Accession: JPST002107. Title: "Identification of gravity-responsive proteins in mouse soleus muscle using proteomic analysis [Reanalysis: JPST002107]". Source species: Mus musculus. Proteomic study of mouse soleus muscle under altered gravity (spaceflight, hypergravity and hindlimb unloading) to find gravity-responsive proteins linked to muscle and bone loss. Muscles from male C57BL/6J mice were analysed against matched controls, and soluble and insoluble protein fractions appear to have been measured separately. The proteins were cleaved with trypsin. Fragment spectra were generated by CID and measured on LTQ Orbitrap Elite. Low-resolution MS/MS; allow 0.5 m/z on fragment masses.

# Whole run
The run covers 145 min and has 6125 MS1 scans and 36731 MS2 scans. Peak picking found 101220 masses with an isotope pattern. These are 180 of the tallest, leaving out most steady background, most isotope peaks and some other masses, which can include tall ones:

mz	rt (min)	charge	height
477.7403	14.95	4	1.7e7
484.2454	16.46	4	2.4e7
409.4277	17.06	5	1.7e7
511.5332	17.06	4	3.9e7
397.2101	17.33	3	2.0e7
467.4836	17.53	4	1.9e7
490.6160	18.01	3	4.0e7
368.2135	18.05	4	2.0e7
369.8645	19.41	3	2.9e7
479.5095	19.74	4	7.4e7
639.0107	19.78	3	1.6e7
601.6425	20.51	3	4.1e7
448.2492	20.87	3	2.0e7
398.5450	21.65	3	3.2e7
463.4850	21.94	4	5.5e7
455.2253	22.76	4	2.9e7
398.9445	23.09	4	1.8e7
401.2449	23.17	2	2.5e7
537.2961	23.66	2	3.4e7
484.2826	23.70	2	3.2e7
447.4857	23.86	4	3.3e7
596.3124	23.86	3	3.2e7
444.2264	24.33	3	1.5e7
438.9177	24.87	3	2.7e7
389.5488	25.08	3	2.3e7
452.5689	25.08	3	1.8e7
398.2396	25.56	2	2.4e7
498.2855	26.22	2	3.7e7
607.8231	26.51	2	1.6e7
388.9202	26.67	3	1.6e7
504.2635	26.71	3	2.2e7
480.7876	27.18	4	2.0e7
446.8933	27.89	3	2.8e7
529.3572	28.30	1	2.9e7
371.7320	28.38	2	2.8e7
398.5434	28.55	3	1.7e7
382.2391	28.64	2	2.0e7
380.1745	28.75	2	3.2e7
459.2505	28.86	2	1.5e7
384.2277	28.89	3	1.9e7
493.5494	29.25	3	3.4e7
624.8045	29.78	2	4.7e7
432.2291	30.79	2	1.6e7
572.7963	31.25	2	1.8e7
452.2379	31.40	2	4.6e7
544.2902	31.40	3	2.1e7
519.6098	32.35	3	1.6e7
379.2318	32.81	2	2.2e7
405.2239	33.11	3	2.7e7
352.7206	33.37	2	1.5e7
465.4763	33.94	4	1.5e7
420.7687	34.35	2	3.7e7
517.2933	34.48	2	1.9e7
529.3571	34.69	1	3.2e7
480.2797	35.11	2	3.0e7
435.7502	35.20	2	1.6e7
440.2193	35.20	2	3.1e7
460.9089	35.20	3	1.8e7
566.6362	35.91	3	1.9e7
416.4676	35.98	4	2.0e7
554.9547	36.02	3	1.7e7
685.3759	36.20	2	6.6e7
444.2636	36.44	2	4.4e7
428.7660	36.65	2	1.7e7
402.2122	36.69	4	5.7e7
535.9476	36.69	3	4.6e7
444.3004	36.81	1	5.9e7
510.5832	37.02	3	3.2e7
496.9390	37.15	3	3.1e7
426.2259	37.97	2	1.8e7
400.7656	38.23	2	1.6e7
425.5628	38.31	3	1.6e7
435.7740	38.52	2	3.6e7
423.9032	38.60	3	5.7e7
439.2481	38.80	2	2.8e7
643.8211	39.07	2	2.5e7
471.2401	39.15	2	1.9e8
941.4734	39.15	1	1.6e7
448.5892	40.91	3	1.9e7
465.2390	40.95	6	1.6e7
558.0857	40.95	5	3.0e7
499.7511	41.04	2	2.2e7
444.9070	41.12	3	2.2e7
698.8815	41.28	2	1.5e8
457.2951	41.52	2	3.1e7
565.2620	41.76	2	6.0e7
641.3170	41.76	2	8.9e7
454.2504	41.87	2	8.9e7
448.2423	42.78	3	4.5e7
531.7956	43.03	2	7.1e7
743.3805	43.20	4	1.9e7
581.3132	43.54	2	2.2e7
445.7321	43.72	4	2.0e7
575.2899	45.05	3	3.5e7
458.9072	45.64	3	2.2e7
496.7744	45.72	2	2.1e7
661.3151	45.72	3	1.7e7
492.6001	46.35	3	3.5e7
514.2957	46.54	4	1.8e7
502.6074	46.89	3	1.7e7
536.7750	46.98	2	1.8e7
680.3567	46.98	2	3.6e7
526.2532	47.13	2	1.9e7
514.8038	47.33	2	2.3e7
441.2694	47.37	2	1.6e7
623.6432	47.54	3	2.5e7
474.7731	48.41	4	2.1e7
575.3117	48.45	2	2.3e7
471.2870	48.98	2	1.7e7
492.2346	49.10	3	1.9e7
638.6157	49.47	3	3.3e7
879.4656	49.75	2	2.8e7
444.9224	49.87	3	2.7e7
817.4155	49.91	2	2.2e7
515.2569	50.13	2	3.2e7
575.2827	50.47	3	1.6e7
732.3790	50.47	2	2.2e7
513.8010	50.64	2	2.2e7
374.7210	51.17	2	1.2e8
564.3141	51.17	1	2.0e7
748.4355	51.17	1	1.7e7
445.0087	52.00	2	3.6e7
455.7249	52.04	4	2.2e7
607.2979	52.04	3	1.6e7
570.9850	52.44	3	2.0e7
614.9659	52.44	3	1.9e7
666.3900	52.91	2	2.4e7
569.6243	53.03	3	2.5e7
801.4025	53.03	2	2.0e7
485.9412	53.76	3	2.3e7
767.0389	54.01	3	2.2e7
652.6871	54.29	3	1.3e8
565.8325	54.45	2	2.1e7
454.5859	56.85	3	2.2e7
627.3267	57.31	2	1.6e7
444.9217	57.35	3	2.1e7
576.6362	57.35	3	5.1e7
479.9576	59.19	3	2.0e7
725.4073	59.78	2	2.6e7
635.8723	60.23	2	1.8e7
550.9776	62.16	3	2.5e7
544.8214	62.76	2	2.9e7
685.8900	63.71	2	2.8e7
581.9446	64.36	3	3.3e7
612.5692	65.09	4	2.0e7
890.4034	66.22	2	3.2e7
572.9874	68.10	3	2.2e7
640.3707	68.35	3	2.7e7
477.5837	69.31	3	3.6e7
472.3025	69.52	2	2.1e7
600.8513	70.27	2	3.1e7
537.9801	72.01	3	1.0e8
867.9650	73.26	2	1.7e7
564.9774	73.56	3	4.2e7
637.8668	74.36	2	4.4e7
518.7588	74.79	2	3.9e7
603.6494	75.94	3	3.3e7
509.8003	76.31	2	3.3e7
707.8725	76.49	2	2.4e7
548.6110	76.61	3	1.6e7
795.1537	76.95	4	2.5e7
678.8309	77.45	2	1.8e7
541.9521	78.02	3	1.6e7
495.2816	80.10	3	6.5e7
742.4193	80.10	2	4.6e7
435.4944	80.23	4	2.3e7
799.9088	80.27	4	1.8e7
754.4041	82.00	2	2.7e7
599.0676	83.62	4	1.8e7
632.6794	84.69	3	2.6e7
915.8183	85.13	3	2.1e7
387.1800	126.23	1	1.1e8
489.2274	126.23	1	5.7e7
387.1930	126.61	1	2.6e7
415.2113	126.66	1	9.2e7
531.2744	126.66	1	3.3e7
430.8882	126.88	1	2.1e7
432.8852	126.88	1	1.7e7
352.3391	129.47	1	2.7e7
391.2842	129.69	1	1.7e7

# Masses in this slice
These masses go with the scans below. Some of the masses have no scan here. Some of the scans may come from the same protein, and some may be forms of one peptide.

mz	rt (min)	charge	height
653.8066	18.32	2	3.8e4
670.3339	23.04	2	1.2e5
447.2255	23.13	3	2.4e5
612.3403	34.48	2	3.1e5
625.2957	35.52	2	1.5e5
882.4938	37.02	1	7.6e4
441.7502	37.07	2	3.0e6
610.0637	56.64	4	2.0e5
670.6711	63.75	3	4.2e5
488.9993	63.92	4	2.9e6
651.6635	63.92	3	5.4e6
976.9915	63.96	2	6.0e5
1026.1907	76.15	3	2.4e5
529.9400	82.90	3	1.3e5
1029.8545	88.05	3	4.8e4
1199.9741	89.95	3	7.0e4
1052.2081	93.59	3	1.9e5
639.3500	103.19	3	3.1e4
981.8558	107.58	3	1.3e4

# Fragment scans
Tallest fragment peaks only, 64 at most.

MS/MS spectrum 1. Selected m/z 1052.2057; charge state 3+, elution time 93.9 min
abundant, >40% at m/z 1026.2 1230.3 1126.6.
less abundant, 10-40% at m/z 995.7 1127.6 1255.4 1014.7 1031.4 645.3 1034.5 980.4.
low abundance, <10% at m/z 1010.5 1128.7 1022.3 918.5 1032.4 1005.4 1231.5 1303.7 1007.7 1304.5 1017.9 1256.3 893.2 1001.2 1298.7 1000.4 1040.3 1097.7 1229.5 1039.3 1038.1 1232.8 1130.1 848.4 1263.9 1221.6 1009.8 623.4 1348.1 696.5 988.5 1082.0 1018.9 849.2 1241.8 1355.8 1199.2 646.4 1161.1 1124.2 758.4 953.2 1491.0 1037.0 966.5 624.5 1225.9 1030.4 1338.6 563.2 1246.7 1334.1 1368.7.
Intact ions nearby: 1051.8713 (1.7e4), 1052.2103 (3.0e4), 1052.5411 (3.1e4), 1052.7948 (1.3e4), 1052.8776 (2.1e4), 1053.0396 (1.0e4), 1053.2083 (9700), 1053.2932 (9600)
First choice: TNFDAFPDKVAIQLN(deam)DTHPSLAIPELMR
Confidence: about even
Next best: TNFDAFPDKVAIQ(deam)LNDTHPSLAIPELMR - less likely
The fragments leave the site open.
Protein: Glycogen phosphorylase, muscle form (Pygm, Q9WUB3)
Peak annotations (best match): 645.3 y5 | 646.4 y5 13C | 696.5 b6 | 758.4 y6 | 918.5 y16(2+) | 1010.5 y18(2+) | 1014.7 b18(2+) | 1124.2 y20(2+) | 1126.6 y10 | 1127.6 y10 13C | 1199.2 b22(2+) | 1230.3 y22(2+) | 1255.4 b23(2+) | 1303.7 y23(2+) | 1368.7 b25(2+) | 1491.0 b27(2+)

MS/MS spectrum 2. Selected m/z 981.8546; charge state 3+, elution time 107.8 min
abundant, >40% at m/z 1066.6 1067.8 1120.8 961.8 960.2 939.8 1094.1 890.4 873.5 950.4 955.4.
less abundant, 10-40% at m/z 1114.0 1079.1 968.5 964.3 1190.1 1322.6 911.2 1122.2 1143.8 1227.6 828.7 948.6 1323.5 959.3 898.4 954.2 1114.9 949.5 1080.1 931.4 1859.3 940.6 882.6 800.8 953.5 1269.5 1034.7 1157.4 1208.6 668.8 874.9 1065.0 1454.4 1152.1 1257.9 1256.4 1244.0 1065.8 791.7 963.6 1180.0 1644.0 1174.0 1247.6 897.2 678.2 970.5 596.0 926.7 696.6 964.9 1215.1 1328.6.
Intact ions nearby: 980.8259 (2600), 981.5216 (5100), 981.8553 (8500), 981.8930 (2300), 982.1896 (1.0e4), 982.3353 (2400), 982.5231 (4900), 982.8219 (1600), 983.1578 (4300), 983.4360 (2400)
First choice: GSALSGASSPLYPLEVSFLPEAGLAVQ(deam)GPK
Confidence: less likely
Next best: GSALSGASSPLYPLEVSFLPEAGLAVQGPK via the M+1 peak - less likely
Either deamidation, or the instrument picked a heavier isotope.
Protein: Nascent polypeptide-associated complex subunit alpha, muscle-specific form (Naca, P70670), if the peptide is right
Peak annotations (best match): 873.5 b18-H2O(2+) | 882.6 b18(2+) | 953.5 y10-NH3 | 970.5 y10 | 1065.0 y20(2+) | 1114.0 y21(2+) | 1157.4 y22(2+) | 1257.9 b26(2+) | 1322.6 b27(2+)

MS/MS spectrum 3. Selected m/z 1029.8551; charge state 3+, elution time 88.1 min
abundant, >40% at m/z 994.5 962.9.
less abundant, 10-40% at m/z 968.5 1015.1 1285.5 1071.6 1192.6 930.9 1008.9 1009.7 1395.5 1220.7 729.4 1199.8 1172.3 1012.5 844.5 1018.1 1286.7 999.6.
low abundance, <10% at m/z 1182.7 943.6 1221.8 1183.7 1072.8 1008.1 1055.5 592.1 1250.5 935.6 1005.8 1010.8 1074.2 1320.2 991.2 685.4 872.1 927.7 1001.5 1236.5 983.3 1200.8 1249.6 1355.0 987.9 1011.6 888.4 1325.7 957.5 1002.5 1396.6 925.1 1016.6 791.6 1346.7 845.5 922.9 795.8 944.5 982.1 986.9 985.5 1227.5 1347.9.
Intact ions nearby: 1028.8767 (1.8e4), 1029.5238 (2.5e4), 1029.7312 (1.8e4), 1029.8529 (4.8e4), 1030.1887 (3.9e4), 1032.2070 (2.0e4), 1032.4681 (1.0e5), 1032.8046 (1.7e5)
First choice: ALLGYADNQC(cam)KLELQGIQGAVDHAAAFGR via the M+1 peak
Confidence: more likely than not
Next best: ALLGYADNQC(cam)KLELQ(deam)GIQGAVDHAAAFGR - less likely; ALLGYADN(deam)QC(cam)KLELQGIQGAVDHAAAFGR - less likely
Protein: Glyoxalase domain-containing protein 4 (Glod4, Q9CPV4)
Peak annotations (best match): 685.4 y14(2+) | 729.4 y7 | 844.5 y8 | 845.5 y8 13C | 930.9 y26(3+) | 935.6 b17-H2O(2+) | 943.6 y9 | 968.5 y27(3+) | 991.2 y19(2+) | 999.6 b18-H2O(2+) | 1008.9 b18(2+) | 1071.6 y11 | 1182.7 y12-NH3 | 1183.7 y12-NH3 13C | 1249.6 y23(2+) | 1285.5 y24(2+) | 1355.0 b26(2+) | 1395.5 y26(2+)

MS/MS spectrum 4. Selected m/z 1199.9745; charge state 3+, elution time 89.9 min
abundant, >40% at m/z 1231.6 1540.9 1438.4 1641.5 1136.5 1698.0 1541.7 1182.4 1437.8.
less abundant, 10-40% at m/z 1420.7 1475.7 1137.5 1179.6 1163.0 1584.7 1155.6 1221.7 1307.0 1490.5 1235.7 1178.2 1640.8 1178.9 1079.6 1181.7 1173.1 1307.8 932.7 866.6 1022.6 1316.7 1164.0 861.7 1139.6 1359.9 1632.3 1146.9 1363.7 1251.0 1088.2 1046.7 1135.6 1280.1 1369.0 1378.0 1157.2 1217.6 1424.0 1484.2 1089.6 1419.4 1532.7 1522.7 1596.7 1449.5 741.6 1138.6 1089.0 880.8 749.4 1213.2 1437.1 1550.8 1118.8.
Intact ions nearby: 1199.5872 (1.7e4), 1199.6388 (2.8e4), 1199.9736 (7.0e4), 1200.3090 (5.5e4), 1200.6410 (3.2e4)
First choice: LIASVADDEAAVPNNKITVVGVGQVGM(ox)AC(cam)AISILGK via the M+1 peak
Confidence: highly likely
Next best: none found
Protein: L-lactate dehydrogenase B chain (Ldhb, P16125)
Peak annotations: 1079.6 y10 | 1136.5 y11 | 1137.5 y11 13C | 1155.6 b12 | 1181.7 b24(2+) | 1221.7 y24(2+) | 1231.6 b25(2+) | 1235.7 y12 | 1307.0 y26(2+) | 1359.9 b28-H2O(2+) | 1363.7 y13 | 1369.0 b28(2+) | 1420.7 y14 | 1484.2 b30(2+) | 1540.9 b31(2+) | 1584.7 b32(2+) | 1640.8 b33(2+)

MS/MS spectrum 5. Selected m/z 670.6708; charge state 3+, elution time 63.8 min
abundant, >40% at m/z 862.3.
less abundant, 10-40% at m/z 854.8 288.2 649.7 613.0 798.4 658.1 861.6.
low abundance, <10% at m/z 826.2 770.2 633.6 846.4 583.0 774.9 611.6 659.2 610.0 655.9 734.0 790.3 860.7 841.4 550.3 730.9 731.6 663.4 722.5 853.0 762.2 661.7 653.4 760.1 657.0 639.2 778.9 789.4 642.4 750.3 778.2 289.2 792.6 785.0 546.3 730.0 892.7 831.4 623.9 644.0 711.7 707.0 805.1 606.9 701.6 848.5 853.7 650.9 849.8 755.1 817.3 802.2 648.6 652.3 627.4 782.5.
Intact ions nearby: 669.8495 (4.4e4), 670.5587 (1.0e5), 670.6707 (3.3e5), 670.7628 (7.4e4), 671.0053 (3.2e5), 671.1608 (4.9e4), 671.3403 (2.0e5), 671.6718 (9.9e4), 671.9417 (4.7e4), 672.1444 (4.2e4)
First choice: SSKELEDMNQK(cam)LFDLR
Confidence: less likely
Next best: (cam)-SSKELEDMNQKLFDLR - less likely; SSKELE(cam)DMNQKLFDLR - less likely; SSK(cam)ELEDMNQKLFDLR - less likely
The fragments leave the site open.
Protein: Troponin I, fast skeletal muscle (Tnni2, P13412), if the peptide is right
Peak annotations (best match): 288.2 y2 | 550.3 y4 | 611.6 y9(2+) | 613.0 y14(3+) or b15(3+) | 663.4 y5 | 789.4 b7 | 848.5 y6 | 854.8 y13(2+) | 862.3 b14(2+)

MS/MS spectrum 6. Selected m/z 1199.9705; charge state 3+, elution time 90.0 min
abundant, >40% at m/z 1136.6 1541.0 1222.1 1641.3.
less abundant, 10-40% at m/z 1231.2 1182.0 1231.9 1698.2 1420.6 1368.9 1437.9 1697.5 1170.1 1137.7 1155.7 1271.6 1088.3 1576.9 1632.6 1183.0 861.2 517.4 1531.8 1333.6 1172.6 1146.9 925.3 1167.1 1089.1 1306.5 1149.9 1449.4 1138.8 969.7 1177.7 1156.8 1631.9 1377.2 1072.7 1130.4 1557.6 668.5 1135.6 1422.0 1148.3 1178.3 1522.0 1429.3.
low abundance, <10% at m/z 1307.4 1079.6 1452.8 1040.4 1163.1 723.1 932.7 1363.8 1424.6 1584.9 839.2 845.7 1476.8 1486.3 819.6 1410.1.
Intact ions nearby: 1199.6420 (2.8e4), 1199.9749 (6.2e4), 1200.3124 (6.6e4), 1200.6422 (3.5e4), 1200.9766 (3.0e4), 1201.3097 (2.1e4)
First choice: LIASVADDEAAVPNN(deam)KITVVGVGQVGM(ox)AC(cam)AISILGK
Confidence: about even
Next best: LIASVADDEAAVPN(deam)NKITVVGVGQVGM(ox)AC(cam)AISILGK - about even
The fragments leave the site open.
Protein: L-lactate dehydrogenase B chain (Ldhb, P16125)
Peak annotations (best match): 517.4 y5 | 932.7 y9 | 1040.4 b21(2+) | 1079.6 y10 | 1136.6 y11 | 1155.7 b12 | 1156.8 b12 13C | 1182.0 b24(2+) | 1222.1 y24(2+) | 1231.9 b25(2+) | 1271.6 y25(2+) | 1363.8 y13 | 1420.6 y14 | 1449.4 b29(2+) | 1541.0 b31(2+) | 1576.9 y16 | 1584.9 b32(2+) | 1632.6 b33-H2O(2+) | 1641.3 b33(2+) | 1698.2 b34(2+)

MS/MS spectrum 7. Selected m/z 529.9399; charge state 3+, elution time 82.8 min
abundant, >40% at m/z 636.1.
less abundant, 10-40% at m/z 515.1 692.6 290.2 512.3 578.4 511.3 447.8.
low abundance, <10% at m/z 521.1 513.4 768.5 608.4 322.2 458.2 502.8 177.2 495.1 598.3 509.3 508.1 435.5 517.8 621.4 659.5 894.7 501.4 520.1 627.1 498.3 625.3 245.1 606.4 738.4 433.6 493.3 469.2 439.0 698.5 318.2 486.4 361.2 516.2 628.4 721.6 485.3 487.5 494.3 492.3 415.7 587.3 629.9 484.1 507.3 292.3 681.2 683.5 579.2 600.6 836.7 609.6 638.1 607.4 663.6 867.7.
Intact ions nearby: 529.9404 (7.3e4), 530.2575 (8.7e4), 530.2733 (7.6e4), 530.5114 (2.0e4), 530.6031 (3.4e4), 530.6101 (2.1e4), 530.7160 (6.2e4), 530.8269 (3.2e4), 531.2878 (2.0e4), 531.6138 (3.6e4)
First choice: DLTWYQSSSFIIK
Confidence: less likely
Next best: VFADGLALSPAGGAADR - less likely
More than one peptide fits the precursor and some of the fragments.
Peak annotations (best match): 447.8 b7(2+) | 498.3 b4-H2O | 629.9 y10(2+)

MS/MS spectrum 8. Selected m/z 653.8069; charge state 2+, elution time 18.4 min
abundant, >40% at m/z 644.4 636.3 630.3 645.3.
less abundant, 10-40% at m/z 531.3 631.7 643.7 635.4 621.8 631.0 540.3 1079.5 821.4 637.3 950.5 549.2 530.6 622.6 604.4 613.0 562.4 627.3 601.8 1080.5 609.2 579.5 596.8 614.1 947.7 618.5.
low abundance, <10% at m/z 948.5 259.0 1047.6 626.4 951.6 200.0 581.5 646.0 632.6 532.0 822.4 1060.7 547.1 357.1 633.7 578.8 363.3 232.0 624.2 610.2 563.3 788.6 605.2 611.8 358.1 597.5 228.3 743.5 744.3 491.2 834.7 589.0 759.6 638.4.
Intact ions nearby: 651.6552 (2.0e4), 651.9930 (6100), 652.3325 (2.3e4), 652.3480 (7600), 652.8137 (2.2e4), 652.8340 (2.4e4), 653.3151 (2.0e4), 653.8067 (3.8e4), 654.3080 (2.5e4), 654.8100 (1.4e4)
First choice: NIEEK(cam)SGMEGR
Confidence: more likely than not
Next best: none found
Protein: Troponin I, fast skeletal muscle (Tnni2, P13412), if the peptide is right
Peak annotations: 228.3 b2 | 232.0 y2 | 357.1 b3 | 531.3 y9-H2O(2+) or y5-H2O | 540.3 y9(2+) | 549.2 y5 | 596.8 y10(2+) | 636.3 y6 | 637.3 y6 13C | 644.4 parent-H2O(2+) | 821.4 y7 | 822.4 y7 13C | 950.5 y8 | 951.6 y8 13C | 1047.6 a9 | 1079.5 y9 | 1080.5 y9 13C

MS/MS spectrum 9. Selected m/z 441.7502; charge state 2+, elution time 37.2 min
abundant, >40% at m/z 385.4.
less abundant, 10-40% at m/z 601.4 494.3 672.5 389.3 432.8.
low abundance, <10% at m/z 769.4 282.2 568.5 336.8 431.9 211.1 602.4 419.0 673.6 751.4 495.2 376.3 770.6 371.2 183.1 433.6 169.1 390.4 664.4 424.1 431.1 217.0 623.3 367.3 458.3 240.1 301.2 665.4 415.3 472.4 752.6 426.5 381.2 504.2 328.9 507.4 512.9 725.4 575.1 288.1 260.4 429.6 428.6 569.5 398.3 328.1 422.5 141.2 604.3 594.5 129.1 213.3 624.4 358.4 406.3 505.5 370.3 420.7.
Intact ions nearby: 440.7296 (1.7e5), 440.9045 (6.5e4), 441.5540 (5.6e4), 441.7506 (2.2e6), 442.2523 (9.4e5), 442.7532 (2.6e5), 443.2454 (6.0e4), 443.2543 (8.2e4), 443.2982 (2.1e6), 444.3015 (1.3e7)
First choice: LPAPDEKI
Confidence: almost certain
Next best: none found
Protein: Glycogen phosphorylase, muscle form (Pygm, Q9WUB3)
Peak annotations: 183.1 a2 | 211.1 b2 | 282.2 b3 | 301.2 y5(2+) | 336.8 y6(2+) | 371.2 y3-H2O | 385.4 y7(2+) | 389.3 y3 | 390.4 y3 13C | 432.8 parent-H2O(2+) | 494.3 b5 | 495.2 b5 13C | 601.4 y5 | 602.4 y5 13C | 623.3 b6 | 624.4 b6 13C | 672.5 y6 | 673.6 y6 13C | 769.4 y7 | 770.6 y7 13C

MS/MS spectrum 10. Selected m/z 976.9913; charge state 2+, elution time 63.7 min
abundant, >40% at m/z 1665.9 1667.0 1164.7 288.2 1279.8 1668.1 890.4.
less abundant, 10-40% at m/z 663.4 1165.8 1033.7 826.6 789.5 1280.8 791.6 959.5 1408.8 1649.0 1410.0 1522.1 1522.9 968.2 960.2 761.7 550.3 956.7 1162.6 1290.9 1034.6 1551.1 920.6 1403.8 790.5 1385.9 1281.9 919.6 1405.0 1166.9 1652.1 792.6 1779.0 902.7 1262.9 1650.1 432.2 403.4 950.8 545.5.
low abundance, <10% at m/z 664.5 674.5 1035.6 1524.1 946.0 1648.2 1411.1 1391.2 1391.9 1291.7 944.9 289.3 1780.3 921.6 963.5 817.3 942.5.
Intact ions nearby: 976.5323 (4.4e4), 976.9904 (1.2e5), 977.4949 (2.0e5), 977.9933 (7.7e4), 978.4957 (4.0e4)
First choice: SSKELEDMNQKLFDLR
Confidence: almost certain
Next best: none found
Protein: Troponin I, fast skeletal muscle (Tnni2, P13412)
Peak annotations: 288.2 y2 | 403.4 y3 | 432.2 b4 | 545.5 b5 | 550.3 y4 | 663.4 y5 | 664.5 y5 13C | 674.5 b6 | 761.7 y12(2+) | 789.5 b7 | 790.5 b7 13C | 791.6 y6 | 792.6 y6 13C | 890.4 y14(2+) or b15(2+) | 919.6 y7 | 920.6 b8 | 921.6 b8 13C | 968.2 parent-H2O(2+) | 1033.7 y8 | 1162.6 b10 | 1164.7 y9 | 1165.8 y9 13C | 1279.8 y10 | 1280.8 y10 13C | 1403.8 b12 | 1405.0 b12 13C | 1408.8 y11 | 1665.9 b14 | 1667.0 b14 13C | 1779.0 y14 or b15

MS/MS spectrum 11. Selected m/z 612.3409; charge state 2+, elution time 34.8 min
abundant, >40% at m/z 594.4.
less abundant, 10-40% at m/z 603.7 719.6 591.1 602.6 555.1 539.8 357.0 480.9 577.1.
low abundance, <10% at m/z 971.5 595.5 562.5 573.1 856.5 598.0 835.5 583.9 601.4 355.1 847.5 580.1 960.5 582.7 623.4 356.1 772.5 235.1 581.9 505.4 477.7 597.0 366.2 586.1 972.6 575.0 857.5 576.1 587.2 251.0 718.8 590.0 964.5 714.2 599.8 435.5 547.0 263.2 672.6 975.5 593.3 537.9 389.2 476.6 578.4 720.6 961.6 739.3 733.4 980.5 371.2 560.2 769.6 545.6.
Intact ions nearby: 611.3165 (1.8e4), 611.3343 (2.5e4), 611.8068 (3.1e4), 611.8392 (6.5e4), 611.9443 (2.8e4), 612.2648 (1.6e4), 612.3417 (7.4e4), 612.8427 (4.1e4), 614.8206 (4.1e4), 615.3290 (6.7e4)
First choice: (cam)-QRLPAPDEKI
Confidence: less likely
Next best: VYINLDKETK via the M+1 peak - less likely
More than one peptide fits the precursor and some of the fragments.
Protein: Glycogen phosphorylase, muscle form (Pygm, Q9WUB3), if the peptide is right
Peak annotations (best match): 389.2 y3 | 601.4 y5 | 603.7 parent-H2O(2+) | 623.4 b5 | 769.6 y7 | 835.5 b7 | 964.5 b8

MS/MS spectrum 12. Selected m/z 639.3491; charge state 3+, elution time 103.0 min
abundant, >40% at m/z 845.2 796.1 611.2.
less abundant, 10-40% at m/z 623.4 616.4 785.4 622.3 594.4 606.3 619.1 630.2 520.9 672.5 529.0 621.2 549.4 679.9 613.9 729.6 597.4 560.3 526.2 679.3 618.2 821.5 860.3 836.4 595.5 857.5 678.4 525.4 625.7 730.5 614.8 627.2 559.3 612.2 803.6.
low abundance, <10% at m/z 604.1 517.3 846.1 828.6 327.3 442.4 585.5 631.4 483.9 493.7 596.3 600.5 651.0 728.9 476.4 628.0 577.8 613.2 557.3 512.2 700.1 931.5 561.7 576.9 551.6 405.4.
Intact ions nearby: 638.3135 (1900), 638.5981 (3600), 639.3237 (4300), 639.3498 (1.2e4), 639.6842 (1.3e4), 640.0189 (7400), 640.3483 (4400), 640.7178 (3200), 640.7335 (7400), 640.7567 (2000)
First choice: no reliable match

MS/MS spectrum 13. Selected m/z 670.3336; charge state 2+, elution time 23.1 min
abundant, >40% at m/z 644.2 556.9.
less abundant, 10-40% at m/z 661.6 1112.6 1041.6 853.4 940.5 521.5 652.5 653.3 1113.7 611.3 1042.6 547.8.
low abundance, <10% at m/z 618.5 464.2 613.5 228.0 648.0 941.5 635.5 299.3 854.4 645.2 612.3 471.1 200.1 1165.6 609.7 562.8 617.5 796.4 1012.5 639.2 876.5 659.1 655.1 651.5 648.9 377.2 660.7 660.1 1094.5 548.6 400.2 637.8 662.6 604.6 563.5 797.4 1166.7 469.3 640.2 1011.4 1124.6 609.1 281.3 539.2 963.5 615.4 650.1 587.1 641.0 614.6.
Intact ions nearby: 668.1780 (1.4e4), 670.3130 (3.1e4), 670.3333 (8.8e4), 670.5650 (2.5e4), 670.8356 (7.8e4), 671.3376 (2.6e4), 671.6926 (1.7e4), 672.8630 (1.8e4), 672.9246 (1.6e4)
First choice: NIATSGK(cam)FSSDR
Confidence: highly likely
Next best: none found
Protein: Glycogen phosphorylase, muscle form (Pygm, Q9WUB3)
Peak annotations: 281.3 b3-H2O | 299.3 b3 | 377.2 y3 | 400.2 b4 | 464.2 y4 | 469.3 b5-H2O | 521.5 y9(2+) | 547.8 y10-H2O(2+) | 556.9 y10(2+) | 611.3 y5 | 612.3 y5 13C | 613.5 y11(2+) | 661.6 parent-H2O(2+) | 796.4 y6 | 853.4 y7 | 854.4 y7 13C | 876.5 b8 | 940.5 y8 | 941.5 y8 13C | 963.5 b9 | 1041.6 y9 | 1042.6 y9 13C | 1094.5 y10-H2O | 1112.6 y10 | 1113.7 y10 13C | 1165.6 b11 | 1166.7 b11 13C

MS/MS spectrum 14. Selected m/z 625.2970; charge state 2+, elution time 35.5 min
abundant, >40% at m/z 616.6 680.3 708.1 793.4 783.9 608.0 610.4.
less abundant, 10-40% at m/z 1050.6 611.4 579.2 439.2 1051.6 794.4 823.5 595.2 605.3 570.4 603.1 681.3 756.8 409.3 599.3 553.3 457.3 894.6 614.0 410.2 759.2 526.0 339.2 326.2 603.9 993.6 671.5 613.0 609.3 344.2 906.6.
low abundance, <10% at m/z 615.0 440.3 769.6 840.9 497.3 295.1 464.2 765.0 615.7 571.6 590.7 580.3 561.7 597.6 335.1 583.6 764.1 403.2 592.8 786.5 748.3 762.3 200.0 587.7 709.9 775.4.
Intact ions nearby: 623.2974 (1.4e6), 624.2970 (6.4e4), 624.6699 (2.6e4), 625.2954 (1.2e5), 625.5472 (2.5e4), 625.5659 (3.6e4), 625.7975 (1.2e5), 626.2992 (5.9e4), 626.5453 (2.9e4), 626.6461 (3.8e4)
First choice: (cam)-AAGSLLTDEC(cam)R
Confidence: more likely than not
Next best: none found
Protein: ADP-ribose glycohydrolase MACROD1 (Macrod1, Q922B1), if the peptide is right
Peak annotations: 200.0 b2 | 326.2 b4-H2O | 335.1 y2 | 344.2 b4 | 439.2 b5-H2O | 457.3 b5 | 464.2 y3 | 497.3 y8(2+) | 526.0 y9(2+) | 570.4 b6 | 579.2 y4 | 580.3 y4 13C | 616.6 parent-H2O(2+) | 671.5 b7 | 680.3 y5 | 681.3 y5 13C | 775.4 y6-H2O | 786.5 b8 | 793.4 y6 | 794.4 y6 13C | 906.6 y7 | 993.6 y8 | 1050.6 y9 | 1051.6 y9 13C

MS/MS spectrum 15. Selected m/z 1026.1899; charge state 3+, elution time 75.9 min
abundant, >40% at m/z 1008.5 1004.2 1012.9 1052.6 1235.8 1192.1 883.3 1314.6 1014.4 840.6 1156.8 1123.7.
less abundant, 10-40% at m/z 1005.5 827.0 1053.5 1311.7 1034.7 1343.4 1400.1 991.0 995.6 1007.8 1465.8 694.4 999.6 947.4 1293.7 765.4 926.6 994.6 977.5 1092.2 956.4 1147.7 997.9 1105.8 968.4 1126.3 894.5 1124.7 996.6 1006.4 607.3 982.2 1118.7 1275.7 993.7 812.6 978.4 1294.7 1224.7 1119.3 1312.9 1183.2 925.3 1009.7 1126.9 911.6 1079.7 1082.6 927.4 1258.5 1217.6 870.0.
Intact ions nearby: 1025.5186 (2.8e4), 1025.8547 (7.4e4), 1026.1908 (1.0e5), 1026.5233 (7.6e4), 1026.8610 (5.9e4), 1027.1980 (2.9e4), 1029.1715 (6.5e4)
First choice: VSLAEKVIPAADLSEQ(deam)ISTAGTEASGTGNMK
Confidence: more likely than not
Next best: none found
Protein: Glycogen phosphorylase, muscle form (Pygm, Q9WUB3), if the peptide is right
Peak annotations: 607.3 y6 | 694.4 y7 | 765.4 y8 | 827.0 b16(2+) | 840.6 b8 | 894.5 y9 | 977.5 y10-H2O or b19(2+) | 995.6 y10 | 996.6 y10 13C | 999.6 y20(2+) | 1004.2 b20-H2O(2+) | 1012.9 b20(2+) | 1052.6 y11 | 1053.5 y11 13C | 1079.7 b11 | 1092.2 b22(2+) | 1119.3 y23(2+) | 1123.7 y12 | 1124.7 y12 13C | 1147.7 b23-H2O(2+) | 1156.8 b23(2+) | 1192.1 b24(2+) | 1224.7 y13 | 1235.8 b25(2+) | 1293.7 y14-H2O | 1311.7 y14 | 1314.6 b27(2+) | 1343.4 b28(2+) | 1400.1 b29(2+) | 1465.8 b30(2+)

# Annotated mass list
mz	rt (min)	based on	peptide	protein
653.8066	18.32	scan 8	NIEEK(cam)SGMEGR (uncertain)	Tnni2, if the peptide is right
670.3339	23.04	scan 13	NIATSGK(cam)FSSDR	Pygm
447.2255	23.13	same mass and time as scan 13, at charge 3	NIATSGK(cam)FSSDR	Pygm
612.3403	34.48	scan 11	(cam)-QRLPAPDEKI (only a guess)	Pygm, if the peptide is right
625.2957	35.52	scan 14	(cam)-AAGSLLTDEC(cam)R (uncertain)	Macrod1, if the peptide is right
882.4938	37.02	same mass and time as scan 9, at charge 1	LPAPDEKI	Pygm
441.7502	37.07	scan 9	LPAPDEKI	Pygm
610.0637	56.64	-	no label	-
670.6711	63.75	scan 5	SSKELEDMNQK(cam)LFDLR (only a guess)	Tnni2, if the peptide is right
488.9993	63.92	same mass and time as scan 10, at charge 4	SSKELEDMNQKLFDLR	Tnni2
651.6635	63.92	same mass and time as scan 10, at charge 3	SSKELEDMNQKLFDLR	Tnni2
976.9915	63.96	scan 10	SSKELEDMNQKLFDLR	Tnni2
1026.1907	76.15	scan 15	VSLAEKVIPAADLSEQ(deam)ISTAGTEASGTGNMK (uncertain)	Pygm, if the peptide is right
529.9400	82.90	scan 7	DLTWYQSSSFIIK (only a guess)	-
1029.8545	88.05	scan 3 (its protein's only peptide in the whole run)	ALLGYADNQC(cam)KLELQGIQGAVDHAAAFGR via the M+1 peak (modification uncertain)	Glod4 (rests on one peptide)
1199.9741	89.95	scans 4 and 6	LIASVADDEAAVPNNKITVVGVGQVGM(ox)AC(cam)AISILGK via the M+1 peak	Ldhb
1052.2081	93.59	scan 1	TNFDAFPDKVAIQLN(deam)DTHPSLAIPELMR (site uncertain)	Pygm
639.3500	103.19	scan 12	no label	-
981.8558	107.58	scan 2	GSALSGASSPLYPLEVSFLPEAGLAVQ(deam)GPK (only a guess)	Naca, if the peptide is right

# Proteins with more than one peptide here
- Scans 1, 9 and 13: 3 peptides of Glycogen phosphorylase, muscle form (Pygm, Q9WUB3). These scans cover residues 325-352, 805-816 and 835-842 of its 842 residues. Scans 11 and 15 may belong here too.